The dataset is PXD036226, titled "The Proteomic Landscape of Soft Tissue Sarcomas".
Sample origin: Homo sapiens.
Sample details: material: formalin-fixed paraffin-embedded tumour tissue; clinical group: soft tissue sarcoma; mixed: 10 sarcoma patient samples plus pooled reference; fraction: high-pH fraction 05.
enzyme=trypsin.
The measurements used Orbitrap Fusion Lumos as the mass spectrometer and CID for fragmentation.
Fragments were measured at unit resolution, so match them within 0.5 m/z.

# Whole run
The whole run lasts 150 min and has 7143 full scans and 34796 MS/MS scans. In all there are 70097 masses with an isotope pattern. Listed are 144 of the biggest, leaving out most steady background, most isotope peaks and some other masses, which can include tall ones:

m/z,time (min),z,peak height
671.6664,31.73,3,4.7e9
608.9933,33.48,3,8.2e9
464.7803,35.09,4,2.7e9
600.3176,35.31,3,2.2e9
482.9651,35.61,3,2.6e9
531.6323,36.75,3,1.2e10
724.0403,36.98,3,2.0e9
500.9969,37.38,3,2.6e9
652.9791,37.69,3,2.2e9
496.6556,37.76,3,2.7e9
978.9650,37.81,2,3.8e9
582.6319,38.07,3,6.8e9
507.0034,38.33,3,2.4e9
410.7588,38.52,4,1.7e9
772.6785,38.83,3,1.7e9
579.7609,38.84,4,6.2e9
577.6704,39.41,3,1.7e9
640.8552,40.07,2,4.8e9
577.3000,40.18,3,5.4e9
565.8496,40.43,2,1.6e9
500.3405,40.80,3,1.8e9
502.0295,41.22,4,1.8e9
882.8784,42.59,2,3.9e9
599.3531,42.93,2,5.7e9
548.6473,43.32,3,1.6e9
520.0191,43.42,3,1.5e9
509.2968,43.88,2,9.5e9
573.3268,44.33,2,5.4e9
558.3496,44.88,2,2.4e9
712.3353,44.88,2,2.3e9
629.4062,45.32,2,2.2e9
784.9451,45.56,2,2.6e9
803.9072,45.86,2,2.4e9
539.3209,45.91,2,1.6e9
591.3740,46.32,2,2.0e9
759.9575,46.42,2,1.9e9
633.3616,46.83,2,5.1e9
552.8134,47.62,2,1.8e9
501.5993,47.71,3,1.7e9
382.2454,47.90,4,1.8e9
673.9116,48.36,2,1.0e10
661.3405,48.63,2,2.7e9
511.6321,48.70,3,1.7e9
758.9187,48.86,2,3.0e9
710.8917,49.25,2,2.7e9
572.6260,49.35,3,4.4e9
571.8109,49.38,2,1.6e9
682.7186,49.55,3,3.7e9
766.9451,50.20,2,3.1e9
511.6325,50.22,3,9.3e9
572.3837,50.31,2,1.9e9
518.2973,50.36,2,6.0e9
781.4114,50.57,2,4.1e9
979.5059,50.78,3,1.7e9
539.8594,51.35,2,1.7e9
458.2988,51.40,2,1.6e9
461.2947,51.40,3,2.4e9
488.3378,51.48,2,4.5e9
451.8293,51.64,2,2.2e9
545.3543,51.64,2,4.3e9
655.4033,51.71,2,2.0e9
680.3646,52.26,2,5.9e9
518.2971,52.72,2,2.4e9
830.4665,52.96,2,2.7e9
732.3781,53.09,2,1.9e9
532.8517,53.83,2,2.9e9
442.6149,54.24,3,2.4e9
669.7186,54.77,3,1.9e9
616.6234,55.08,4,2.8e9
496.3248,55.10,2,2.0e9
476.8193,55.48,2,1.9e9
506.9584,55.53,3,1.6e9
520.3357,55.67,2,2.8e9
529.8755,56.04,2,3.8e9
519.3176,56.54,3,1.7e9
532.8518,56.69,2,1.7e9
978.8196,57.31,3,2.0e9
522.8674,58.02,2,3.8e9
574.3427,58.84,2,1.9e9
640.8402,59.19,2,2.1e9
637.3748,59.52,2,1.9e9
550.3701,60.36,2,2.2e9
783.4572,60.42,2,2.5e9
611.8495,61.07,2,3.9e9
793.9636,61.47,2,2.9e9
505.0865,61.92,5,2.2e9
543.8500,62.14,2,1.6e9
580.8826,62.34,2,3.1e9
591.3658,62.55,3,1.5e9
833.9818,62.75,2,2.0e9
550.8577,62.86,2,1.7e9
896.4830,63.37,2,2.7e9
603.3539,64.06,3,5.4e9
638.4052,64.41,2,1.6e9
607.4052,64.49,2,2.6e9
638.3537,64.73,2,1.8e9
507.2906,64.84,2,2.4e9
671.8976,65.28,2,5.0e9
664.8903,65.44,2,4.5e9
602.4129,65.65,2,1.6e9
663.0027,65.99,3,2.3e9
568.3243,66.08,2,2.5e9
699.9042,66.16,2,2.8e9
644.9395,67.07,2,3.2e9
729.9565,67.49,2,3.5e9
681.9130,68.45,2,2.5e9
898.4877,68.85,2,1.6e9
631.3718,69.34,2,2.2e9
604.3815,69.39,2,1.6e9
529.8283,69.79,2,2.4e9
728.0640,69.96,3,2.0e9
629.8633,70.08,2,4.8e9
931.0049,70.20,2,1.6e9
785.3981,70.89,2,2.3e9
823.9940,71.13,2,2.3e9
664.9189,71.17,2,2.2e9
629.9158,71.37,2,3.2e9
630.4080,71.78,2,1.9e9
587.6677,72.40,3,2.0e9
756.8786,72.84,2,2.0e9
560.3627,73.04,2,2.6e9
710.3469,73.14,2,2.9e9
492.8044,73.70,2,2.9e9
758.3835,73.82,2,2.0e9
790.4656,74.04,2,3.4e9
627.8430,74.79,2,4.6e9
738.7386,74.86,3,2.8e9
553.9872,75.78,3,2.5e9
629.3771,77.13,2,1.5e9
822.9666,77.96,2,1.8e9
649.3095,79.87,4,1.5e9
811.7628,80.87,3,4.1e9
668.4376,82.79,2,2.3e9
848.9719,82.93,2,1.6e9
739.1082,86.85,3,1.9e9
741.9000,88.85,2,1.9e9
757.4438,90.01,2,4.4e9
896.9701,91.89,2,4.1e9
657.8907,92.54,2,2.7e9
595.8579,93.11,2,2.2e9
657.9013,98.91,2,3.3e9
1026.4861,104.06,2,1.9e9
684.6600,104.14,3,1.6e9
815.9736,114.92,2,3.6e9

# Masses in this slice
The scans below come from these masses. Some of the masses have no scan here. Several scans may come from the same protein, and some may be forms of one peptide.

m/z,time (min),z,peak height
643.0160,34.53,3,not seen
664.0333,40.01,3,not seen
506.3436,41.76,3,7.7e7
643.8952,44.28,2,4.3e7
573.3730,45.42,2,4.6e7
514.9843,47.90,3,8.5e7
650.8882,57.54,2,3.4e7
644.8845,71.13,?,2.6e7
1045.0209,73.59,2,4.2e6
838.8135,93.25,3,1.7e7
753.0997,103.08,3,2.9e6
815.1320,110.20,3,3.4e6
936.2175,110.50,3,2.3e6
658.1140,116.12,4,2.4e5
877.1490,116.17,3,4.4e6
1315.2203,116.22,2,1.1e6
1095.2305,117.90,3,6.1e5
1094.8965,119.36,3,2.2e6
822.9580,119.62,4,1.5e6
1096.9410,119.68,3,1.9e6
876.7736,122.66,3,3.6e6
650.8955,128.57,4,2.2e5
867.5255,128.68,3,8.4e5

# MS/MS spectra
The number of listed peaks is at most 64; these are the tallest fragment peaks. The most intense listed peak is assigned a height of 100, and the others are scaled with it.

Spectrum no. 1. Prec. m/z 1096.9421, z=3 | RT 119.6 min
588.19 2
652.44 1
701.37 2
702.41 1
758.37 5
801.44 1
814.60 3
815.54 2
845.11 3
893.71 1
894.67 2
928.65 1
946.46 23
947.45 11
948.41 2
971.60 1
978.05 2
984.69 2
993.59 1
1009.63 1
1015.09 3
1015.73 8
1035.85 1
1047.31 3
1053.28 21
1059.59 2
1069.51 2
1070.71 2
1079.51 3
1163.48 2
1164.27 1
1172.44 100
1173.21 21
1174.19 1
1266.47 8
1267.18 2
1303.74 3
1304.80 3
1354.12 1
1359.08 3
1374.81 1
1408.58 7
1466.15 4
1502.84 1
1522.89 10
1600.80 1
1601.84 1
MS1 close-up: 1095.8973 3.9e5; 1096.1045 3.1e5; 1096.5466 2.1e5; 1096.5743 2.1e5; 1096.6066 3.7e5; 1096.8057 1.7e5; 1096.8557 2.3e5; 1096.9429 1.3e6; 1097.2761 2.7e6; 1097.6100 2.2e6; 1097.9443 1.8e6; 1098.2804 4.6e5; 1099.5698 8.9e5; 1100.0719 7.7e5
Assignment: (tmt)-ELASQPDVDGFLVGGASLK(tmt)PEFVDIIN 0.90
From: Triosephosphate isomerase (TPI1, P60174)
Peak identities:
588.19 2 n/a
652.44 1 n/a
701.37 2 n/a
702.41 1 n/a
758.37 5 b5
801.44 1 n/a
814.60 3 n/a
815.54 2 n/a
845.11 3 y14++
893.71 1 n/a
894.67 2 n/a
928.65 1 n/a
946.46 23 y8
947.45 11 y8 M+1
948.41 2 n/a
971.60 1 n/a
978.05 2 n/a
984.69 2 b18-H2O++
993.59 1 n/a
1009.63 1 n/a
1015.09 3 n/a
1015.73 8 y17-H2O++
1035.85 1 n/a
1047.31 3 n/a
1053.28 21 y18++
1059.59 2 n/a
1069.51 2 b8
1070.71 2 b8 M+1
1079.51 3 n/a
1163.48 2 n/a
1164.27 1 n/a
1172.44 100 b19++
1173.21 21 n/a
1174.19 1 n/a
1266.47 8 y22++
1267.18 2 n/a
1303.74 3 y9
1304.80 3 n/a
1354.12 1 n/a
1359.08 3 b22++
1374.81 1 n/a
1408.58 7 b23++
1466.15 4 n/a
1502.84 1 n/a
1522.89 10 n/a
1600.80 1 n/a
1601.84 1 n/a

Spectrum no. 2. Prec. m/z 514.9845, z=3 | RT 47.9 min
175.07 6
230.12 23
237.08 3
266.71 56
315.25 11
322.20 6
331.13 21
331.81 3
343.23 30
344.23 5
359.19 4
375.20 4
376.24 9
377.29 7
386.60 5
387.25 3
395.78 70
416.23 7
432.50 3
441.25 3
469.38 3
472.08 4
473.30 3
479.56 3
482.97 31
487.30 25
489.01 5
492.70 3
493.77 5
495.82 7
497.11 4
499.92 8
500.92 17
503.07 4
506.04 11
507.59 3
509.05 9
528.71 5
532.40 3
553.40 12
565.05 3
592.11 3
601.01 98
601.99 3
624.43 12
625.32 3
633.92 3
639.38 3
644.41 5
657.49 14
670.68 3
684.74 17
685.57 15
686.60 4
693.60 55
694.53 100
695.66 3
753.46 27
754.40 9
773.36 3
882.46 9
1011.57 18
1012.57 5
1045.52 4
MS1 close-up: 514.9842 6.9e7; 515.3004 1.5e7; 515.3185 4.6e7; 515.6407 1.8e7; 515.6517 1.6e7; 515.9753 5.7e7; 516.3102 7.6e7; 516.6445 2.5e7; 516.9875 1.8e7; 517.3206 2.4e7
Assignment: (tmt)-LPLAEEEK(tmt)R 0.99
From: Inositol 1,4,5-triphosphate receptor associated 1 (IRAG1, Q9Y6F6)
Peak identities:
175.07 6 y1
230.12 23 n/a
237.08 3 n/a
266.71 56 y2++
315.25 11 a1
322.20 6 n/a
331.13 21 y6+++ or y3++
331.81 3 n/a
343.23 30 b1
344.23 5 n/a
359.19 4 n/a
375.20 4 n/a
376.24 9 n/a
377.29 7 n/a
386.60 5 n/a
387.25 3 n/a
395.78 70 y4++
416.23 7 n/a
432.50 3 n/a
441.25 3 n/a
469.38 3 n/a
472.08 4 n/a
473.30 3 n/a
479.56 3 n/a
482.97 31 n/a
487.30 25 n/a
489.01 5 n/a
492.70 3 n/a
493.77 5 n/a
495.82 7 y6++
497.11 4 n/a
499.92 8 n/a
500.92 17 n/a
503.07 4 n/a
506.04 11 b7++
507.59 3 n/a
509.05 9 prec-H2O+++
528.71 5 n/a
532.40 3 y2
553.40 12 b3
565.05 3 n/a
592.11 3 n/a
601.01 98 y8++
601.99 3 n/a
624.43 12 b4
625.32 3 b4 M+1
633.92 3 n/a
639.38 3 n/a
644.41 5 y3-NH3
657.49 14 n/a
670.68 3 n/a
684.74 17 b8++
685.57 15 n/a
686.60 4 n/a
693.60 55 n/a
694.53 100 n/a
695.66 3 n/a
753.46 27 b5
754.40 9 b5 M+1
773.36 3 n/a
882.46 9 b6
1011.57 18 b7
1012.57 5 b7 M+1
1045.52 4 n/a

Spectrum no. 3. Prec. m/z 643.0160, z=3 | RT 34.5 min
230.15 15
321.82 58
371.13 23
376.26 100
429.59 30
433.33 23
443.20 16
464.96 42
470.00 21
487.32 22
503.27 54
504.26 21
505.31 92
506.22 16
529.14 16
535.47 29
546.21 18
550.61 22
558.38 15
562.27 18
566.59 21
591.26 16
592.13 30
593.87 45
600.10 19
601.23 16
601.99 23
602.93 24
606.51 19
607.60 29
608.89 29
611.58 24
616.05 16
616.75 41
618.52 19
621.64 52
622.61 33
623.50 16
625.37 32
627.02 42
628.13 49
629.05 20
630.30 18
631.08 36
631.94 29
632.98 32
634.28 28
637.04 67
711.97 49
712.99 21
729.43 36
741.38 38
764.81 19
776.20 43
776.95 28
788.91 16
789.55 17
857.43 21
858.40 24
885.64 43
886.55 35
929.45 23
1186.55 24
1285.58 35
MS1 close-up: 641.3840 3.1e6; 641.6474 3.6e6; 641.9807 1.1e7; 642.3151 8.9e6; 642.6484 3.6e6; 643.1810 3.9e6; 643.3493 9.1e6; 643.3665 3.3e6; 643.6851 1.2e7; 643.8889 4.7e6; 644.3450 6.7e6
Assignment: (tmt)-TATPQ(deam)Q(deam)AQEVHEK(tmt) 0.90; else (tmt)-TATPQ(deam)QAQ(deam)EVHEK(tmt) 0.05
The doubt is over which residue is modified.
From: Triosephosphate isomerase (TPI1, P60174)
Peak identities under the best match:
230.15 15 n/a
321.82 58 y3++
371.13 23 n/a
376.26 100 y1
429.59 30 b6++
433.33 23 n/a
443.20 16 n/a
464.96 42 n/a
470.00 21 n/a
487.32 22 y2-H2O
503.27 54 b3
504.26 21 b3 M+1
505.31 92 y2
506.22 16 y2 M+1
529.14 16 b8++
535.47 29 y7++
546.21 18 n/a
550.61 22 n/a
558.38 15 n/a
562.27 18 n/a
566.59 21 n/a
591.26 16 n/a
592.13 30 n/a
593.87 45 b9++
600.10 19 y8++
601.23 16 n/a
601.99 23 n/a
602.93 24 n/a
606.51 19 n/a
607.60 29 n/a
608.89 29 n/a
611.58 24 n/a
616.05 16 n/a
616.75 41 n/a
618.52 19 n/a
621.64 52 n/a
622.61 33 n/a
623.50 16 n/a
625.37 32 y3-NH3
627.02 42 n/a
628.13 49 n/a
629.05 20 n/a
630.30 18 n/a
631.08 36 n/a
631.94 29 n/a
632.98 32 n/a
634.28 28 b10-H2O++
637.04 67 prec-H2O+++
711.97 49 b11++
712.99 21 n/a
729.43 36 b5
741.38 38 y4
764.81 19 n/a
776.20 43 b12++
776.95 28 n/a
788.91 16 n/a
789.55 17 n/a
857.43 21 n/a
858.40 24 b6
885.64 43 n/a
886.55 35 n/a
929.45 23 b7
1186.55 24 b9
1285.58 35 b10

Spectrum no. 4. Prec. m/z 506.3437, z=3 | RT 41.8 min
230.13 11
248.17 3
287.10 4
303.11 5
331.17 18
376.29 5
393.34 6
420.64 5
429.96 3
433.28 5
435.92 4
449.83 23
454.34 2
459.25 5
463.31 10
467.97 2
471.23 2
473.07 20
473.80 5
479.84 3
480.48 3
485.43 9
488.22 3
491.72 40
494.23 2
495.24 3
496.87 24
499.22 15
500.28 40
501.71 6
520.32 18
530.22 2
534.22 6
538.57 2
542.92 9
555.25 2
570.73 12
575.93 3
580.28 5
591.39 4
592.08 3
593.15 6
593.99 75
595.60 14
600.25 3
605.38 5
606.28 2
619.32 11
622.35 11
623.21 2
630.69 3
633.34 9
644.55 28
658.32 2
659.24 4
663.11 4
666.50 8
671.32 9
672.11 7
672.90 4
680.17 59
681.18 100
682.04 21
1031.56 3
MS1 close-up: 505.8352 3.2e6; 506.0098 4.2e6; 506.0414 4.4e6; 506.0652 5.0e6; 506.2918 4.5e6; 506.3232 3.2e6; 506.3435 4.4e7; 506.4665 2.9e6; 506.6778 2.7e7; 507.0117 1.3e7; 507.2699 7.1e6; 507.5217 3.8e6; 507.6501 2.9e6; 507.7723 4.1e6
Assignment: (tmt)-TPK(tmt)IVSGK(tmt) 0.99
From: L-lactate dehydrogenase A chain (LDHA, P00338)
Peak identities:
230.13 11 n/a
248.17 3 n/a
287.10 4 n/a
303.11 5 a1
331.17 18 b1
376.29 5 y1
393.34 6 n/a
420.64 5 n/a
429.96 3 n/a
433.28 5 y2
435.92 4 n/a
449.83 23 b4++
454.34 2 n/a
459.25 5 n/a
463.31 10 n/a
467.97 2 n/a
471.23 2 n/a
473.07 20 n/a
473.80 5 n/a
479.84 3 n/a
480.48 3 n/a
485.43 9 n/a
488.22 3 n/a
491.72 40 n/a
494.23 2 n/a
495.24 3 n/a
496.87 24 n/a
499.22 15 b5++
500.28 40 prec-H2O+++
501.71 6 n/a
520.32 18 y3
530.22 2 n/a
534.22 6 n/a
538.57 2 n/a
542.92 9 b6++
555.25 2 n/a
570.73 12 n/a
575.93 3 n/a
580.28 5 n/a
591.39 4 n/a
592.08 3 n/a
593.15 6 n/a
593.99 75 y7++
595.60 14 n/a
600.25 3 n/a
605.38 5 n/a
606.28 2 n/a
619.32 11 y4
622.35 11 n/a
623.21 2 n/a
630.69 3 n/a
633.34 9 n/a
644.55 28 n/a
658.32 2 n/a
659.24 4 n/a
663.11 4 n/a
666.50 8 n/a
671.32 9 n/a
672.11 7 n/a
672.90 4 n/a
680.17 59 n/a
681.18 100 n/a
682.04 21 n/a
1031.56 3 n/a

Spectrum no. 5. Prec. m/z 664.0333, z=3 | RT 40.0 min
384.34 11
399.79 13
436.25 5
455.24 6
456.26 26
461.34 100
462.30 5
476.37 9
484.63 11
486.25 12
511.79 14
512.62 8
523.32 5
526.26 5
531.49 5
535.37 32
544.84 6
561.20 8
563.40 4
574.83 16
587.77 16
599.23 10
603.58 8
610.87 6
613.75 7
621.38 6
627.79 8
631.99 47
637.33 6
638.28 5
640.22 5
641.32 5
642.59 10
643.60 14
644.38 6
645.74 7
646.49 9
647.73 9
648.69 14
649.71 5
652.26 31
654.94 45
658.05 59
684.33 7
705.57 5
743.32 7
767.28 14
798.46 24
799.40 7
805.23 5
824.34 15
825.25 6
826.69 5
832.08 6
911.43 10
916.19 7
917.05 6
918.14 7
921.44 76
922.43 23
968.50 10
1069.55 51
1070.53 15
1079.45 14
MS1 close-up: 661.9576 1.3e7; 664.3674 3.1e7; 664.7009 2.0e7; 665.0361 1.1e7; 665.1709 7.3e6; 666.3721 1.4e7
Assignment: (tmt)-PQTQNLGTPGPALSHSR 0.99
From: Vinexin (SORBS3, O60504)
Peak identities:
384.34 11 y7++
399.79 13 n/a
436.25 5 n/a
455.24 6 b2
456.26 26 n/a
461.34 100 y9++
462.30 5 n/a
476.37 9 n/a
484.63 11 n/a
486.25 12 y4
511.79 14 y10++
512.62 8 n/a
523.32 5 n/a
526.26 5 n/a
531.49 5 n/a
535.37 32 b8++
544.84 6 n/a
561.20 8 n/a
563.40 4 n/a
574.83 16 b9-H2O++
587.77 16 n/a
599.23 10 y5
603.58 8 b10-H2O++
610.87 6 n/a
613.75 7 n/a
621.38 6 n/a
627.79 8 n/a
631.99 47 n/a
637.33 6 n/a
638.28 5 n/a
640.22 5 n/a
641.32 5 n/a
642.59 10 n/a
643.60 14 n/a
644.38 6 n/a
645.74 7 n/a
646.49 9 n/a
647.73 9 n/a
648.69 14 n/a
649.71 5 n/a
652.26 31 n/a
654.94 45 n/a
658.05 59 prec-H2O+++
684.33 7 b4
705.57 5 n/a
743.32 7 n/a
767.28 14 y7
798.46 24 b5
799.40 7 b5 M+1
805.23 5 n/a
824.34 15 y8
825.25 6 y8 M+1
826.69 5 n/a
832.08 6 n/a
911.43 10 b6
916.19 7 n/a
917.05 6 n/a
918.14 7 n/a
921.44 76 y9
922.43 23 y9 M+1
968.50 10 b7
1069.55 51 b8
1070.53 15 b8 M+1
1079.45 14 y11

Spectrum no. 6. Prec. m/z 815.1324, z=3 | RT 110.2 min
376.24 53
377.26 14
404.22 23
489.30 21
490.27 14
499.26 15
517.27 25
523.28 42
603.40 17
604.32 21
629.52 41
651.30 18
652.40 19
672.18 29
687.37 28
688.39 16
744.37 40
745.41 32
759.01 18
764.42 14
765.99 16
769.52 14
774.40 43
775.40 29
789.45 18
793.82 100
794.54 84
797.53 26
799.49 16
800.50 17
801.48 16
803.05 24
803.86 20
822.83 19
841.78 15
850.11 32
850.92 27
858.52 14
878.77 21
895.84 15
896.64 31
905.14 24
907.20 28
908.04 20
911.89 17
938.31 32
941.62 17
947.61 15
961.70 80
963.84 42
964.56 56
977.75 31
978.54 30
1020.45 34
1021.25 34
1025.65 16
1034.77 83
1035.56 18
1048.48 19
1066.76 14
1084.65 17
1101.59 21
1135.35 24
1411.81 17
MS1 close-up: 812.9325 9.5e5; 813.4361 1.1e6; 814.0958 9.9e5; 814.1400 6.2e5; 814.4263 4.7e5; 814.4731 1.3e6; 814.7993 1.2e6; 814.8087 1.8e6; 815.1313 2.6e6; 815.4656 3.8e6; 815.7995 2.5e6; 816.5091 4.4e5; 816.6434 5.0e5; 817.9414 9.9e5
Assignment: (tmt)-VGIGAFPTEQINEIGGLLQTR at M+1 0.85
From: Adenylosuccinate synthetase isozyme 1 (ADSS1, Q8N142)
Peak identities:
376.24 53 n/a
377.26 14 n/a
404.22 23 y3
489.30 21 n/a
490.27 14 n/a
499.26 15 b3
517.27 25 y4
523.28 42 n/a
603.40 17 n/a
604.32 21 n/a
629.52 41 n/a
651.30 18 n/a
652.40 19 n/a
672.18 29 b11++
687.37 28 y6
688.39 16 y6 M+1
744.37 40 y7
745.41 32 n/a
759.01 18 n/a
764.42 14 n/a
765.99 16 n/a
769.52 14 n/a
774.40 43 b6
775.40 29 n/a
789.45 18 n/a
793.82 100 b13++
794.54 84 n/a
797.53 26 n/a
799.49 16 n/a
800.50 17 n/a
801.48 16 n/a
803.05 24 n/a
803.86 20 n/a
822.83 19 n/a
841.78 15 n/a
850.11 32 b14++
850.92 27 n/a
858.52 14 n/a
878.77 21 b15++
895.84 15 n/a
896.64 31 n/a
905.14 24 n/a
907.20 28 b16++
908.04 20 n/a
911.89 17 n/a
938.31 32 n/a
941.62 17 n/a
947.61 15 n/a
961.70 80 n/a
963.84 42 b17++
964.56 56 n/a
977.75 31 n/a
978.54 30 n/a
1020.45 34 b18++
1021.25 34 n/a
1025.65 16 n/a
1034.77 83 n/a
1035.56 18 n/a
1048.48 19 n/a
1066.76 14 n/a
1084.65 17 n/a
1101.59 21 b9
1135.35 24 n/a
1411.81 17 n/a

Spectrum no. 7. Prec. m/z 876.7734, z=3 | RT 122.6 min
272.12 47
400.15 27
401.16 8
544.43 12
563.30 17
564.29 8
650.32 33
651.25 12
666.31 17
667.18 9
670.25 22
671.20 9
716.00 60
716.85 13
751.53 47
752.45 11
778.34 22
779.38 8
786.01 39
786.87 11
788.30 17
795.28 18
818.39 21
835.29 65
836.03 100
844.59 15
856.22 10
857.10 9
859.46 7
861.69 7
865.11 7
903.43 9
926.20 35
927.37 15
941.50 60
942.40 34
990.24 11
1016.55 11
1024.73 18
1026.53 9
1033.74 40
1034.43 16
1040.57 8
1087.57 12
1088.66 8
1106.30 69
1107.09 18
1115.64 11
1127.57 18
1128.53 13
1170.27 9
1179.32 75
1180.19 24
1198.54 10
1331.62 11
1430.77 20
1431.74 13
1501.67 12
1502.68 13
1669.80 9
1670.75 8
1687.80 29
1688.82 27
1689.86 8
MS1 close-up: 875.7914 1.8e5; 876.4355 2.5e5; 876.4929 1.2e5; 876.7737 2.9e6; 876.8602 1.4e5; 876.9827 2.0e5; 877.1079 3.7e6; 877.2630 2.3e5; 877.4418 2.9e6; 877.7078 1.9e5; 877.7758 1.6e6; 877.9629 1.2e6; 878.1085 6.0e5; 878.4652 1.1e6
Assignment: (tmt)-GC(cam)ELVDLADEVASVYQSYQPR 0.99
From: Mitochondrial antiviral-signaling protein (MAVS, Q7Z434)
Peak identities:
272.12 47 y2
400.15 27 y3
401.16 8 y3 M+1
544.43 12 b8++
563.30 17 y4
564.29 8 n/a
650.32 33 y5
651.25 12 y5 M+1
666.31 17 b10++
667.18 9 n/a
670.25 22 n/a
671.20 9 n/a
716.00 60 b11++
716.85 13 n/a
751.53 47 b12++
752.45 11 n/a
778.34 22 y6
779.38 8 y6 M+1
786.01 39 b13-H2O++
786.87 11 n/a
788.30 17 b5
795.28 18 b13++
818.39 21 n/a
835.29 65 b14-H2O++
836.03 100 n/a
844.59 15 b14++
856.22 10 n/a
857.10 9 n/a
859.46 7 n/a
861.69 7 n/a
865.11 7 n/a
903.43 9 b6
926.20 35 b15++
927.37 15 n/a
941.50 60 y7
942.40 34 y7 M+1
990.24 11 b16++
1016.55 11 b7
1024.73 18 b17-H2O++
1026.53 9 n/a
1033.74 40 b17++
1034.43 16 n/a
1040.57 8 y8
1087.57 12 b8
1088.66 8 b8 M+1
1106.30 69 b18-H2O++
1107.09 18 n/a
1115.64 11 n/a
1127.57 18 y9
1128.53 13 y9 M+1
1170.27 9 b19-H2O++
1179.32 75 b19++
1180.19 24 n/a
1198.54 10 y10
1331.62 11 b10
1430.77 20 b11
1431.74 13 b11 M+1
1501.67 12 b12
1502.68 13 b12 M+1
1669.80 9 b14-H2O
1670.75 8 b14-H2O M+1
1687.80 29 b14
1688.82 27 b14 M+1
1689.86 8 n/a

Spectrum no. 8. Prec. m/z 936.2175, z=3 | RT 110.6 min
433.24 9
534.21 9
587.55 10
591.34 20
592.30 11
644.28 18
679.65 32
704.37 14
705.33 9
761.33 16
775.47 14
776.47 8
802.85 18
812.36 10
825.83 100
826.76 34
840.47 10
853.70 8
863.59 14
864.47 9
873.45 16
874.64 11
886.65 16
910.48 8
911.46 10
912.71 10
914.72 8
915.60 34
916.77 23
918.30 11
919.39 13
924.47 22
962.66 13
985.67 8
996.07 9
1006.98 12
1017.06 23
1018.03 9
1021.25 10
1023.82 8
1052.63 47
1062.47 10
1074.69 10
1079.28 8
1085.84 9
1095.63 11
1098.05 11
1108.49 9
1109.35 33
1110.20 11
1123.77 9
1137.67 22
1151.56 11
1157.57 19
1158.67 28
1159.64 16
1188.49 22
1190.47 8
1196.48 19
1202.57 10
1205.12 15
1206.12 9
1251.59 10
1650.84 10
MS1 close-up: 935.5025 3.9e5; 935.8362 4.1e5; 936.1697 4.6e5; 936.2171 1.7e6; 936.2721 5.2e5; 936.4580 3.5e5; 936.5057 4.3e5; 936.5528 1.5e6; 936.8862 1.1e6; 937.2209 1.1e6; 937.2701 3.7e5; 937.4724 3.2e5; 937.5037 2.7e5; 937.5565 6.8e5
Assignment: (tmt)-DWSK(tmt)VVLAYEPVWAIGTGK(tmt) 0.99
From: Triosephosphate isomerase (TPI1, P60174)
Peak identities:
433.24 9 y2
534.21 9 y3
587.55 10 b6++
591.34 20 y4
592.30 11 y4 M+1
644.28 18 y10++ or b7++
679.65 32 b8++
704.37 14 y5
705.33 9 n/a
761.33 16 y12++ or b9++
775.47 14 y6
776.47 8 y6 M+1
802.85 18 n/a
812.36 10 n/a
825.83 100 b10++
826.76 34 n/a
840.47 10 n/a
853.70 8 n/a
863.59 14 n/a
864.47 9 n/a
873.45 16 n/a
874.64 11 n/a
886.65 16 n/a
910.48 8 n/a
911.46 10 n/a
912.71 10 n/a
914.72 8 b12-H2O++
915.60 34 n/a
916.77 23 n/a
918.30 11 n/a
919.39 13 n/a
924.47 22 n/a
962.66 13 n/a
985.67 8 n/a
996.07 9 n/a
1006.98 12 n/a
1017.06 23 b13++
1018.03 9 n/a
1021.25 10 n/a
1023.82 8 n/a
1052.63 47 n/a
1062.47 10 n/a
1074.69 10 b5
1079.28 8 n/a
1085.84 9 n/a
1095.63 11 y16++
1098.05 11 n/a
1108.49 9 b15++
1109.35 33 n/a
1110.20 11 n/a
1123.77 9 n/a
1137.67 22 n/a
1151.56 11 n/a
1157.57 19 y9
1158.67 28 n/a
1159.64 16 n/a
1188.49 22 n/a
1190.47 8 n/a
1196.48 19 n/a
1202.57 10 n/a
1205.12 15 n/a
1206.12 9 n/a
1251.59 10 n/a
1650.84 10 n/a

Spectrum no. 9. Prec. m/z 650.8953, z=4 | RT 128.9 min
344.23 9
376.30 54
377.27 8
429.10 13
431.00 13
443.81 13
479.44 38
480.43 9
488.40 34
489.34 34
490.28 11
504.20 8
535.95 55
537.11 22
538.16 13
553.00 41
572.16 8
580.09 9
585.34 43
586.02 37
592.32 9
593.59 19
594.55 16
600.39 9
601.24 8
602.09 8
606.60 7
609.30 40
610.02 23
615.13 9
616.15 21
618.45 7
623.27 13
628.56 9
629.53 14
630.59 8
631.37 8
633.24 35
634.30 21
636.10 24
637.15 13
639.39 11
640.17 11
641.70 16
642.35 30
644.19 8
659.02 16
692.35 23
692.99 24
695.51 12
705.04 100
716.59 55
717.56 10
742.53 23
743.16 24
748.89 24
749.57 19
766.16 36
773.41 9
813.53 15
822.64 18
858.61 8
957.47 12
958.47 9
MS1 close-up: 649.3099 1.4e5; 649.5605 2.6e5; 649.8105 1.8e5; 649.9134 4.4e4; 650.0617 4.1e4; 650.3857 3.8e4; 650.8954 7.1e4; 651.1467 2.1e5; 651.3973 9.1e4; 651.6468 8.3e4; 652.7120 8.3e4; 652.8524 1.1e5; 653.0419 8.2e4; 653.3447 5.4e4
Assignment: unidentified

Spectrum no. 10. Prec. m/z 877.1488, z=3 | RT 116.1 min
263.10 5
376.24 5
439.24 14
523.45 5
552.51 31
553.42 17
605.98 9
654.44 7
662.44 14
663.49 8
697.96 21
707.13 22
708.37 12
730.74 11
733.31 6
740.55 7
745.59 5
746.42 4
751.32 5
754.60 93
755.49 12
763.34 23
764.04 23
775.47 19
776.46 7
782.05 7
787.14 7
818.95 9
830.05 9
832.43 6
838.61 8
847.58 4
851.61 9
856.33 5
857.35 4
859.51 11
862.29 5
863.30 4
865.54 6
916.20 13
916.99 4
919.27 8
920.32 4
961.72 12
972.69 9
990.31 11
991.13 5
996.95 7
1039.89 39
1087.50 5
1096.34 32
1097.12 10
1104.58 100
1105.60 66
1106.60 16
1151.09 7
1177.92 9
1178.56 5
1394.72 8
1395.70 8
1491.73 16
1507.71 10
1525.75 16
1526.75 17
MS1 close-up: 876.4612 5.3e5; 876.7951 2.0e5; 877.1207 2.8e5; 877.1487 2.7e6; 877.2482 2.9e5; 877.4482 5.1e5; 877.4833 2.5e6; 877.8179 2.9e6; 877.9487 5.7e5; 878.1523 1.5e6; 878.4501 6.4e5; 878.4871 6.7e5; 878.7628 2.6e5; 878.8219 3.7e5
Assignment: (tmt)-GVYIIGSSGFDSIPADLGVIYTR 0.90
From: Saccharopine dehydrogenase-like oxidoreductase (SCCPDH, Q8NBX0)
Peak identities:
263.10 5 n/a
376.24 5 n/a
439.24 14 y3
523.45 5 n/a
552.51 31 y4 or y10++
553.42 17 n/a
605.98 9 b10++
654.44 7 b11-H2O++
662.44 14 b4
663.49 8 n/a
697.96 21 b12-H2O++
707.13 22 b12++
708.37 12 y6
730.74 11 n/a
733.31 6 n/a
740.55 7 n/a
745.59 5 n/a
746.42 4 n/a
751.32 5 n/a
754.60 93 b13-H2O++
755.49 12 n/a
763.34 23 b13++
764.04 23 n/a
775.47 19 b5
776.46 7 b5 M+1
782.05 7 n/a
787.14 7 n/a
818.95 9 n/a
830.05 9 n/a
832.43 6 b6
838.61 8 b15-H2O++
847.58 4 n/a
851.61 9 n/a
856.33 5 n/a
857.35 4 n/a
859.51 11 n/a
862.29 5 n/a
863.30 4 n/a
865.54 6 n/a
916.20 13 n/a
916.99 4 n/a
919.27 8 n/a
920.32 4 n/a
961.72 12 b17++
972.69 9 n/a
990.31 11 b18++
991.13 5 n/a
996.95 7 n/a
1039.89 39 b19++
1087.50 5 n/a
1096.34 32 b20++
1097.12 10 n/a
1104.58 100 y10
1105.60 66 y10 M+1
1106.60 16 n/a
1151.09 7 n/a
1177.92 9 b21++
1178.56 5 n/a
1394.72 8 b12-H2O
1395.70 8 b12-H2O M+1
1491.73 16 n/a
1507.71 10 b13-H2O
1525.75 16 b13
1526.75 17 b13 M+1

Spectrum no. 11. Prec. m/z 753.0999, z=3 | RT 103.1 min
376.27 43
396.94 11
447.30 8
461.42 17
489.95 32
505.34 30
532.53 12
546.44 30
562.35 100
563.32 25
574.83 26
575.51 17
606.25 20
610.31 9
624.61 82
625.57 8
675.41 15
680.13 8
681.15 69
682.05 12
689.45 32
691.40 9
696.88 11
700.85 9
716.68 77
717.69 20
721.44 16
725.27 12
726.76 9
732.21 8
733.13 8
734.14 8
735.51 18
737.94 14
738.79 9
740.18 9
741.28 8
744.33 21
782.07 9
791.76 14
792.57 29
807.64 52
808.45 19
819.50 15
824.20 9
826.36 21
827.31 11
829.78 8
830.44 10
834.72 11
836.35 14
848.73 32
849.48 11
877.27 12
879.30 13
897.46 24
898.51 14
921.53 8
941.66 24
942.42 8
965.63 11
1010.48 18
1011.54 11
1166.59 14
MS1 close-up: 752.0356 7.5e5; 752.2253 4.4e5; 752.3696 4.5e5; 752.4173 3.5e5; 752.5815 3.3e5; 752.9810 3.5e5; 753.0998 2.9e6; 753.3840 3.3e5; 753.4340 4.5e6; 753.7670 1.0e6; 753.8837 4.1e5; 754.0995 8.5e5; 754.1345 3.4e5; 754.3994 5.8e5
Assignment: (tmt)-VAHALAEGLGVIAC(triox)IGEK(tmt) 0.90
From: Triosephosphate isomerase (TPI1, P60174)
Peak identities:
376.27 43 y1
396.94 11 b6++
447.30 8 n/a
461.42 17 b7++
489.95 32 b8++
505.34 30 y2
532.53 12 n/a
546.44 30 b9++
562.35 100 y3
563.32 25 y3 M+1
574.83 26 b10++ or y9-H2O++
575.51 17 n/a
606.25 20 n/a
610.31 9 n/a
624.61 82 b11++
625.57 8 n/a
675.41 15 y4
680.13 8 n/a
681.15 69 b12++
682.05 12 n/a
689.45 32 n/a
691.40 9 n/a
696.88 11 n/a
700.85 9 n/a
716.68 77 b13++
717.69 20 n/a
721.44 16 b5
725.27 12 n/a
726.76 9 n/a
732.21 8 n/a
733.13 8 n/a
734.14 8 n/a
735.51 18 n/a
737.94 14 n/a
738.79 9 n/a
740.18 9 n/a
741.28 8 n/a
744.33 21 n/a
782.07 9 n/a
791.76 14 n/a
792.57 29 b6
807.64 52 n/a
808.45 19 n/a
819.50 15 n/a
824.20 9 n/a
826.36 21 y5
827.31 11 y5 M+1
829.78 8 n/a
830.44 10 n/a
834.72 11 n/a
836.35 14 n/a
848.73 32 b15++
849.48 11 n/a
877.27 12 b16++
879.30 13 n/a
897.46 24 y6
898.51 14 y6 M+1
921.53 8 b7
941.66 24 b17++
942.42 8 n/a
965.63 11 n/a
1010.48 18 y7
1011.54 11 y7 M+1
1166.59 14 y9

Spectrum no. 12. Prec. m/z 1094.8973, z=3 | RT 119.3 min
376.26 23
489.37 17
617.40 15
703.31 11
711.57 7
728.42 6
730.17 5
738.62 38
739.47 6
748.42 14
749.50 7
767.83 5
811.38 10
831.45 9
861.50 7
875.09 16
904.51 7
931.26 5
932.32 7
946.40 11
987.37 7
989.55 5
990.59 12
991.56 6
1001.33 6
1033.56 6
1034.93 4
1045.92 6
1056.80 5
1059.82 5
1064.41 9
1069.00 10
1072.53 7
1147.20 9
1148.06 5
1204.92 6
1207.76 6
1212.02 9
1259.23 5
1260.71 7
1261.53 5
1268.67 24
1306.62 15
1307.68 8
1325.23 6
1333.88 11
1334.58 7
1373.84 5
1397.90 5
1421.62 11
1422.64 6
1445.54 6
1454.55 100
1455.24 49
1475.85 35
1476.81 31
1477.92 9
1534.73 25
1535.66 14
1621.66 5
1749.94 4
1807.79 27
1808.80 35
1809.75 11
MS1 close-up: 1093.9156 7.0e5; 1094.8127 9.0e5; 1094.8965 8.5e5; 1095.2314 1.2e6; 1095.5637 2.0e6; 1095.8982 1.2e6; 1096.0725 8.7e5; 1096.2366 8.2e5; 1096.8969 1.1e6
Assignment: (tmt)-AC(cam)IEN(deam)GASC(cam)IDISGEPQFLELMQLK(tmt) 0.95
From: Saccharopine dehydrogenase-like oxidoreductase (SCCPDH, Q8NBX0)
Peak identities:
376.26 23 y1
489.37 17 y2
617.40 15 y3
703.31 11 b4
711.57 7 n/a
728.42 6 n/a
730.17 5 n/a
738.62 38 y10++
739.47 6 n/a
748.42 14 y4
749.50 7 y4 M+1
767.83 5 b12++
811.38 10 b13++
831.45 9 y12++
861.50 7 y5
875.09 16 y13++
904.51 7 b15++
931.26 5 n/a
932.32 7 n/a
946.40 11 b7
987.37 7 n/a
989.55 5 n/a
990.59 12 y6
991.56 6 y6 M+1
1001.33 6 n/a
1033.56 6 b8
1034.93 4 n/a
1045.92 6 n/a
1056.80 5 n/a
1059.82 5 n/a
1064.41 9 n/a
1069.00 10 n/a
1072.53 7 n/a
1147.20 9 b19++
1148.06 5 n/a
1204.92 6 n/a
1207.76 6 n/a
1212.02 9 b20++
1259.23 5 b21-H2O++
1260.71 7 n/a
1261.53 5 n/a
1268.67 24 n/a
1306.62 15 b10
1307.68 8 b10 M+1
1325.23 6 n/a
1333.88 11 b22++
1334.58 7 n/a
1373.84 5 n/a
1397.90 5 b23++
1421.62 11 b11
1422.64 6 b11 M+1
1445.54 6 n/a
1454.55 100 b24++
1455.24 49 n/a
1475.85 35 y10
1476.81 31 y10 M+1
1477.92 9 n/a
1534.73 25 b12
1535.66 14 b12 M+1
1621.66 5 b13
1749.94 4 n/a
1807.79 27 b15
1808.80 35 b15 M+1
1809.75 11 n/a

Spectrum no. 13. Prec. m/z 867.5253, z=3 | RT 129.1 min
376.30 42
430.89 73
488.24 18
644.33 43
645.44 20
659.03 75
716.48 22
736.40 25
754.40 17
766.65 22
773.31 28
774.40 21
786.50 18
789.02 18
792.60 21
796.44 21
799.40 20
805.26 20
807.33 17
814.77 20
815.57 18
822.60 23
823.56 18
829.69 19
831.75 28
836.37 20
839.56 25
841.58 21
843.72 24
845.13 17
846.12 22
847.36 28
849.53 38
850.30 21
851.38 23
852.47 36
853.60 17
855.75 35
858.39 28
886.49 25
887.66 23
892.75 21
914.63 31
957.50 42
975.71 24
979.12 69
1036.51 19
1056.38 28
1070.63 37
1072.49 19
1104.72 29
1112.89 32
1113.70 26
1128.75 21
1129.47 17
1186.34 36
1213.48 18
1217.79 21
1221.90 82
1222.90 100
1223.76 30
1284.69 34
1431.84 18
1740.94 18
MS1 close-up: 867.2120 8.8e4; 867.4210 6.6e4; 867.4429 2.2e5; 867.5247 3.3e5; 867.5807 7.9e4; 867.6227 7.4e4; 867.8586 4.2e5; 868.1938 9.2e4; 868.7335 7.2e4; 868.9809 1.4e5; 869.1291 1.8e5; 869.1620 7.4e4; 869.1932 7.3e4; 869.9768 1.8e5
Assignment: no reliable match

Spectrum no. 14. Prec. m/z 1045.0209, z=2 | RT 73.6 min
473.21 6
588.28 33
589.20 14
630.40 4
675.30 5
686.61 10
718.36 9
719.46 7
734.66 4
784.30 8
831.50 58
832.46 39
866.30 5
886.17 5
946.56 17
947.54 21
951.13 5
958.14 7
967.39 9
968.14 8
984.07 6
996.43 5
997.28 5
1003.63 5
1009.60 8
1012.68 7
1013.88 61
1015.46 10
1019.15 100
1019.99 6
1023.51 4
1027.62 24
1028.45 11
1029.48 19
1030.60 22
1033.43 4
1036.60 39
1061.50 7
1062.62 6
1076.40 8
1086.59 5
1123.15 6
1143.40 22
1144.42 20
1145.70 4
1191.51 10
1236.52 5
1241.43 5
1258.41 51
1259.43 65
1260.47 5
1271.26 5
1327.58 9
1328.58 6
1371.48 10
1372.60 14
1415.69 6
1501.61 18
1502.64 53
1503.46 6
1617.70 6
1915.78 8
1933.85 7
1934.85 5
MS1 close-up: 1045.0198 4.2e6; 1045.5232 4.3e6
Assignment: (tmt)-GWDSSHEDDLPVYLAR 0.99
From: Isoform LCRMP-4 of Dihydropyrimidinase-related protein 3 (DPYSL3, Q14195-2)
Peak identities:
473.21 6 b2
588.28 33 b3
589.20 14 b3 M+1
630.40 4 n/a
675.30 5 b4
686.61 10 n/a
718.36 9 y6
719.46 7 n/a
734.66 4 n/a
784.30 8 b12++
831.50 58 y7
832.46 39 y7 M+1
866.30 5 n/a
886.17 5 n/a
946.56 17 y8
947.54 21 n/a
951.13 5 n/a
958.14 7 n/a
967.39 9 n/a
968.14 8 n/a
984.07 6 n/a
996.43 5 n/a
997.28 5 n/a
1003.63 5 n/a
1009.60 8 n/a
1012.68 7 n/a
1013.88 61 n/a
1015.46 10 n/a
1019.15 100 n/a
1019.99 6 n/a
1023.51 4 n/a
1027.62 24 n/a
1028.45 11 b7
1029.48 19 n/a
1030.60 22 n/a
1033.43 4 n/a
1036.60 39 n/a
1061.50 7 y9
1062.62 6 y9 M+1
1076.40 8 n/a
1086.59 5 n/a
1123.15 6 n/a
1143.40 22 b8
1144.42 20 b8 M+1
1145.70 4 n/a
1191.51 10 n/a
1236.52 5 n/a
1241.43 5 b9-NH3
1258.41 51 b9
1259.43 65 n/a
1260.47 5 n/a
1271.26 5 n/a
1327.58 9 y11
1328.58 6 y11 M+1
1371.48 10 b10
1372.60 14 n/a
1415.69 6 n/a
1501.61 18 y13
1502.64 53 n/a
1503.46 6 n/a
1617.70 6 n/a
1915.78 8 n/a
1933.85 7 n/a
1934.85 5 n/a

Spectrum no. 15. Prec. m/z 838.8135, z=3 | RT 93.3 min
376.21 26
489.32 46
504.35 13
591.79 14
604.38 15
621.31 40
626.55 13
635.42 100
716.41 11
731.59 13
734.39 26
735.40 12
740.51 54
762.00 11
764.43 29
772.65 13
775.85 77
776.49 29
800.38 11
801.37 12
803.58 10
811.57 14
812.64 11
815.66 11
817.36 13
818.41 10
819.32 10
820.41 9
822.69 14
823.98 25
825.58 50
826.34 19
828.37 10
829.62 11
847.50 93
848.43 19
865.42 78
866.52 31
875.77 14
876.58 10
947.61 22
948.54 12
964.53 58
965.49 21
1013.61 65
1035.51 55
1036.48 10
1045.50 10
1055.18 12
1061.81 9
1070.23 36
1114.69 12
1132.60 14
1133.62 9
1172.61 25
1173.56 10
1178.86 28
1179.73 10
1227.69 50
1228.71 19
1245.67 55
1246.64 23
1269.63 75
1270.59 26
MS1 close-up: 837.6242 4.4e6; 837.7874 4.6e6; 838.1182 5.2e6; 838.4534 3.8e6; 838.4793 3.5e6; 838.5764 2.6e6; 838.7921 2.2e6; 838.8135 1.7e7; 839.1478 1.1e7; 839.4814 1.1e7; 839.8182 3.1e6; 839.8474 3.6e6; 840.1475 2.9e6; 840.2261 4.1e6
Assignment: (tmt)-YIDLLPTSLPHAVTC(cam)DIK(tmt) 0.99
From: Cytochrome P450 2C9 (CYP2C9, P11712)
Peak identities:
376.21 26 y1
489.32 46 y2
504.35 13 n/a
591.79 14 n/a
604.38 15 y3
621.31 40 b3
626.55 13 n/a
635.42 100 y9++
716.41 11 b4-H2O
731.59 13 b11-H2O++
734.39 26 b4
735.40 12 n/a
740.51 54 b11++
762.00 11 n/a
764.43 29 y4
772.65 13 n/a
775.85 77 b12++
776.49 29 n/a
800.38 11 n/a
801.37 12 n/a
803.58 10 n/a
811.57 14 n/a
812.64 11 n/a
815.66 11 n/a
817.36 13 n/a
818.41 10 n/a
819.32 10 n/a
820.41 9 n/a
822.69 14 n/a
823.98 25 n/a
825.58 50 b13++
826.34 19 n/a
828.37 10 n/a
829.62 11 n/a
847.50 93 b5
848.43 19 n/a
865.42 78 y5
866.52 31 y5 M+1
875.77 14 n/a
876.58 10 n/a
947.61 22 y15++
948.54 12 n/a
964.53 58 y6
965.49 21 y6 M+1
1013.61 65 b16++
1035.51 55 y7
1036.48 10 y7 M+1
1045.50 10 b7
1055.18 12 n/a
1061.81 9 y17++
1070.23 36 b17++
1114.69 12 n/a
1132.60 14 b8
1133.62 9 b8 M+1
1172.61 25 y8
1173.56 10 y8 M+1
1178.86 28 n/a
1179.73 10 n/a
1227.69 50 b9-H2O
1228.71 19 b9-H2O M+1
1245.67 55 b9
1246.64 23 b9 M+1
1269.63 75 y9
1270.59 26 y9 M+1

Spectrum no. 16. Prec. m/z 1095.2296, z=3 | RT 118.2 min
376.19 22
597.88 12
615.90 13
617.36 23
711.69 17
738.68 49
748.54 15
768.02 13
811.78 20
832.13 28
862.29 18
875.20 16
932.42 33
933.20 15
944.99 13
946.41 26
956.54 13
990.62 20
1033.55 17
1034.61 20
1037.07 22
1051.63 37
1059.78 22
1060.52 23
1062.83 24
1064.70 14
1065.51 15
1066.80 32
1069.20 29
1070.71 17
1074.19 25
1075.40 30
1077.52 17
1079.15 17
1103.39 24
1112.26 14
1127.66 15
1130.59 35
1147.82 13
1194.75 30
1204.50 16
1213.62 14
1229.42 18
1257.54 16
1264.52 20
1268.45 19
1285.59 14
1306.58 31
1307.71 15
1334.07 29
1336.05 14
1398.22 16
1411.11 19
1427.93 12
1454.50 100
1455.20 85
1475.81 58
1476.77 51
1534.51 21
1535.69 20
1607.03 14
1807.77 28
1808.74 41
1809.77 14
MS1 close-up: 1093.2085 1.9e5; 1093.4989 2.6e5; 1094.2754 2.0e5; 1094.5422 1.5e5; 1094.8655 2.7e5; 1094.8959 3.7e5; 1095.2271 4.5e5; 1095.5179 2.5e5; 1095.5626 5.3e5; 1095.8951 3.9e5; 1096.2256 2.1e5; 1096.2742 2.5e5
Assignment: (tmt)-AC(cam)IEN(deam)GASC(cam)IDISGEPQFLELMQLK(tmt) at M+1 0.55; else (tmt)-AC(cam)IEN(deam)GASC(cam)IDISGEPQ(deam)FLELMQLK(tmt) 0.30
Either deamidation, or the instrument picked a heavier isotope.
From: Saccharopine dehydrogenase-like oxidoreductase (SCCPDH, Q8NBX0)
Peak identities under the best match:
376.19 22 y1
597.88 12 n/a
615.90 13 n/a
617.36 23 y3
711.69 17 n/a
738.68 49 y10++
748.54 15 y4
768.02 13 b12++
811.78 20 b13++
832.13 28 n/a
862.29 18 n/a
875.20 16 y13++
932.42 33 n/a
933.20 15 n/a
944.99 13 n/a
946.41 26 b7
956.54 13 n/a
990.62 20 y6
1033.55 17 b8
1034.61 20 n/a
1037.07 22 n/a
1051.63 37 n/a
1059.78 22 n/a
1060.52 23 n/a
1062.83 24 n/a
1064.70 14 n/a
1065.51 15 n/a
1066.80 32 n/a
1069.20 29 n/a
1070.71 17 n/a
1074.19 25 n/a
1075.40 30 n/a
1077.52 17 n/a
1079.15 17 n/a
1103.39 24 n/a
1112.26 14 n/a
1127.66 15 n/a
1130.59 35 n/a
1147.82 13 n/a
1194.75 30 n/a
1204.50 16 y19++
1213.62 14 n/a
1229.42 18 n/a
1257.54 16 n/a
1264.52 20 n/a
1268.45 19 b21++
1285.59 14 n/a
1306.58 31 b10
1307.71 15 b10 M+1
1334.07 29 b22++
1336.05 14 n/a
1398.22 16 n/a
1411.11 19 n/a
1427.93 12 n/a
1454.50 100 b24++
1455.20 85 n/a
1475.81 58 y10
1476.77 51 y10 M+1
1534.51 21 n/a
1535.69 20 n/a
1607.03 14 n/a
1807.77 28 b15
1808.74 41 n/a
1809.77 14 n/a

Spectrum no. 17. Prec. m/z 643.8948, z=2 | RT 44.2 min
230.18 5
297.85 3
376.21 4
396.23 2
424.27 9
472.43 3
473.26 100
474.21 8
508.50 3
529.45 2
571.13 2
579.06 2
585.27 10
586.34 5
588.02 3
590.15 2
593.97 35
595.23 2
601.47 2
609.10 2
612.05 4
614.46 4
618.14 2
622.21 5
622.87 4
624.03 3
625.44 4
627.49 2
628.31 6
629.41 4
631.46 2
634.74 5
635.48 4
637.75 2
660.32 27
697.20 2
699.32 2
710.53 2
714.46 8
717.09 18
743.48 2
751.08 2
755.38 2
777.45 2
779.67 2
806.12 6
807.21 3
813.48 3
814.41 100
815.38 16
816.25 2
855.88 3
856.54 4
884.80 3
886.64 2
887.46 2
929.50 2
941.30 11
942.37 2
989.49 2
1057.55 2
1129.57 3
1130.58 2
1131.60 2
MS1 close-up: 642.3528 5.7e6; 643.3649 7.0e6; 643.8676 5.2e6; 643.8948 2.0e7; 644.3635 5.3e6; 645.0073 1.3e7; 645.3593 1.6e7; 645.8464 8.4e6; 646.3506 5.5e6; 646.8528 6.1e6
Assignment: (tmt)-DQDILPK(tmt) 0.70
From: Coiled-coil domain-containing protein 15 (CCDC15, Q0P6D6), if the peptide is right
Peak identities:
230.18 5 n/a
297.85 3 n/a
376.21 4 y1
396.23 2 n/a
424.27 9 n/a
472.43 3 n/a
473.26 100 y2
474.21 8 y2 M+1
508.50 3 n/a
529.45 2 n/a
571.13 2 b3-NH3
579.06 2 n/a
585.27 10 n/a
586.34 5 y3
588.02 3 n/a
590.15 2 n/a
593.97 35 n/a
595.23 2 n/a
601.47 2 n/a
609.10 2 n/a
612.05 4 n/a
614.46 4 n/a
618.14 2 n/a
622.21 5 n/a
622.87 4 n/a
624.03 3 n/a
625.44 4 n/a
627.49 2 n/a
628.31 6 n/a
629.41 4 n/a
631.46 2 n/a
634.74 5 n/a
635.48 4 n/a
637.75 2 n/a
660.32 27 n/a
697.20 2 n/a
699.32 2 n/a
710.53 2 n/a
714.46 8 n/a
717.09 18 n/a
743.48 2 n/a
751.08 2 n/a
755.38 2 n/a
777.45 2 n/a
779.67 2 n/a
806.12 6 n/a
807.21 3 n/a
813.48 3 n/a
814.41 100 y5 or b5
815.38 16 n/a
816.25 2 n/a
855.88 3 n/a
856.54 4 n/a
884.80 3 n/a
886.64 2 n/a
887.46 2 n/a
929.50 2 n/a
941.30 11 n/a
942.37 2 n/a
989.49 2 n/a
1057.55 2 n/a
1129.57 3 n/a
1130.58 2 n/a
1131.60 2 n/a

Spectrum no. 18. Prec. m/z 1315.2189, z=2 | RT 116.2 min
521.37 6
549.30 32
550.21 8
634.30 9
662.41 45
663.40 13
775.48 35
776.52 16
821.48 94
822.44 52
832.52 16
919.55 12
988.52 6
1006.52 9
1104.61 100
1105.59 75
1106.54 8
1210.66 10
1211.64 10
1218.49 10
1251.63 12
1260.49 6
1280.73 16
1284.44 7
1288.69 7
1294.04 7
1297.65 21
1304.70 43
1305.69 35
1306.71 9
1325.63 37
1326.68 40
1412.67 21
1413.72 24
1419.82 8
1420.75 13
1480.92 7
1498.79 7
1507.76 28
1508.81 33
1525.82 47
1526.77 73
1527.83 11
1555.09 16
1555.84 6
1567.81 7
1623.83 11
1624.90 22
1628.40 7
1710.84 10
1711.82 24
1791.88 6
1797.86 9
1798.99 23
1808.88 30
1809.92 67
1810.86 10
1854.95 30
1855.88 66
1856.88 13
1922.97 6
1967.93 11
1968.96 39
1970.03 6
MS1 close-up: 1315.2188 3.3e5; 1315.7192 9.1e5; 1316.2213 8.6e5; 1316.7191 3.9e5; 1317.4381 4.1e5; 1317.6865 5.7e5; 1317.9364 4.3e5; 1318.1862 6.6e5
Same neutral mass as scan 10, in a different charge state and at about the same time. Shared peaks include that scan's b4, b5, b6, b13 and y10.
Assignment: (tmt)-GVYIIGSSGFDSIPADLGVIYTR 0.99
From: Saccharopine dehydrogenase-like oxidoreductase (SCCPDH, Q8NBX0)
Peak identities:
521.37 6 a3
549.30 32 b3
550.21 8 b3 M+1
634.30 9 y5-NH3
662.41 45 b4
663.40 13 b4 M+1
775.48 35 b5
776.52 16 b5 M+1
821.48 94 y7
822.44 52 y7 M+1
832.52 16 b6
919.55 12 b7
988.52 6 b8-H2O
1006.52 9 b8
1104.61 100 y10
1105.59 75 y10 M+1
1106.54 8 n/a
1210.66 10 b10
1211.64 10 n/a
1218.49 10 n/a
1251.63 12 n/a
1260.49 6 n/a
1280.73 16 n/a
1284.44 7 n/a
1288.69 7 n/a
1294.04 7 n/a
1297.65 21 a11
1304.70 43 y12
1305.69 35 y12 M+1
1306.71 9 n/a
1325.63 37 b11
1326.68 40 n/a
1412.67 21 b12
1413.72 24 n/a
1419.82 8 y13
1420.75 13 n/a
1480.92 7 n/a
1498.79 7 n/a
1507.76 28 b13-H2O
1508.81 33 n/a
1525.82 47 b13
1526.77 73 n/a
1527.83 11 n/a
1555.09 16 n/a
1555.84 6 n/a
1567.81 7 n/a
1623.83 11 y15
1624.90 22 n/a
1628.40 7 n/a
1710.84 10 y16
1711.82 24 n/a
1791.88 6 b16-NH3
1797.86 9 y17
1798.99 23 n/a
1808.88 30 b16
1809.92 67 n/a
1810.86 10 n/a
1854.95 30 y18
1855.88 66 n/a
1856.88 13 n/a
1922.97 6 n/a
1967.93 11 y19
1968.96 39 n/a
1970.03 6 n/a

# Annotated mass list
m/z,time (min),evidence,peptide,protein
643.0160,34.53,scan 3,(tmt)-TATPQ(deam)Q(deam)AQEVHEK(tmt) (site uncertain),TPI1
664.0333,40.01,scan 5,(tmt)-PQTQNLGTPGPALSHSR,SORBS3
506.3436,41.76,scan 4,(tmt)-TPK(tmt)IVSGK(tmt),LDHA
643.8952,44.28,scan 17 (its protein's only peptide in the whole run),(tmt)-DQDILPK(tmt) (uncertain),"CCDC15, if the peptide is right (rests on one peptide)"
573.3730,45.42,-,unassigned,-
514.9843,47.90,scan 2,(tmt)-LPLAEEEK(tmt)R,IRAG1
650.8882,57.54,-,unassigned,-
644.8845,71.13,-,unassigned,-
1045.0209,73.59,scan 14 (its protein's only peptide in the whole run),(tmt)-GWDSSHEDDLPVYLAR,DPYSL3 (rests on one peptide)
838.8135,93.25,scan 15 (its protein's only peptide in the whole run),(tmt)-YIDLLPTSLPHAVTC(cam)DIK(tmt),CYP2C9 (rests on one peptide)
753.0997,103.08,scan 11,(tmt)-VAHALAEGLGVIAC(triox)IGEK(tmt),TPI1
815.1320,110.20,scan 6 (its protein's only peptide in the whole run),(tmt)-VGIGAFPTEQINEIGGLLQTR at M+1,ADSS1 (rests on one peptide)
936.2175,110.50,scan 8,(tmt)-DWSK(tmt)VVLAYEPVWAIGTGK(tmt),TPI1
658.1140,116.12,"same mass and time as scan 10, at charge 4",(tmt)-GVYIIGSSGFDSIPADLGVIYTR,SCCPDH
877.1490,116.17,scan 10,(tmt)-GVYIIGSSGFDSIPADLGVIYTR,SCCPDH
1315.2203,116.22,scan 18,(tmt)-GVYIIGSSGFDSIPADLGVIYTR,SCCPDH
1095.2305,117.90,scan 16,(tmt)-AC(cam)IEN(deam)GASC(cam)IDISGEPQFLELMQLK(tmt) at M+1 (uncertain),SCCPDH
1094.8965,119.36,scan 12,(tmt)-AC(cam)IEN(deam)GASC(cam)IDISGEPQFLELMQLK(tmt),SCCPDH
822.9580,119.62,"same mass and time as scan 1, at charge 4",(tmt)-ELASQPDVDGFLVGGASLK(tmt)PEFVDIIN,TPI1
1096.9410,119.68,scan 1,(tmt)-ELASQPDVDGFLVGGASLK(tmt)PEFVDIIN,TPI1
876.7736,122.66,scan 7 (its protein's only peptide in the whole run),(tmt)-GC(cam)ELVDLADEVASVYQSYQPR,MAVS (rests on one peptide)
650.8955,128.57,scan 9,unassigned,-
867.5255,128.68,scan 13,unassigned,-

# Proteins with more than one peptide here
- Scans 1, 3, 8 and 11: 4 peptides of Triosephosphate isomerase (TPI1, P60174). These scans cover residues 114-131, 157-188 and 220-246 of its 249 residues.
- Scans 10, 12, 16 and 18: 2 peptides of Saccharopine dehydrogenase-like oxidoreductase (SCCPDH, Q8NBX0). These scans cover residues 112-136 and 145-167 of its 429 residues.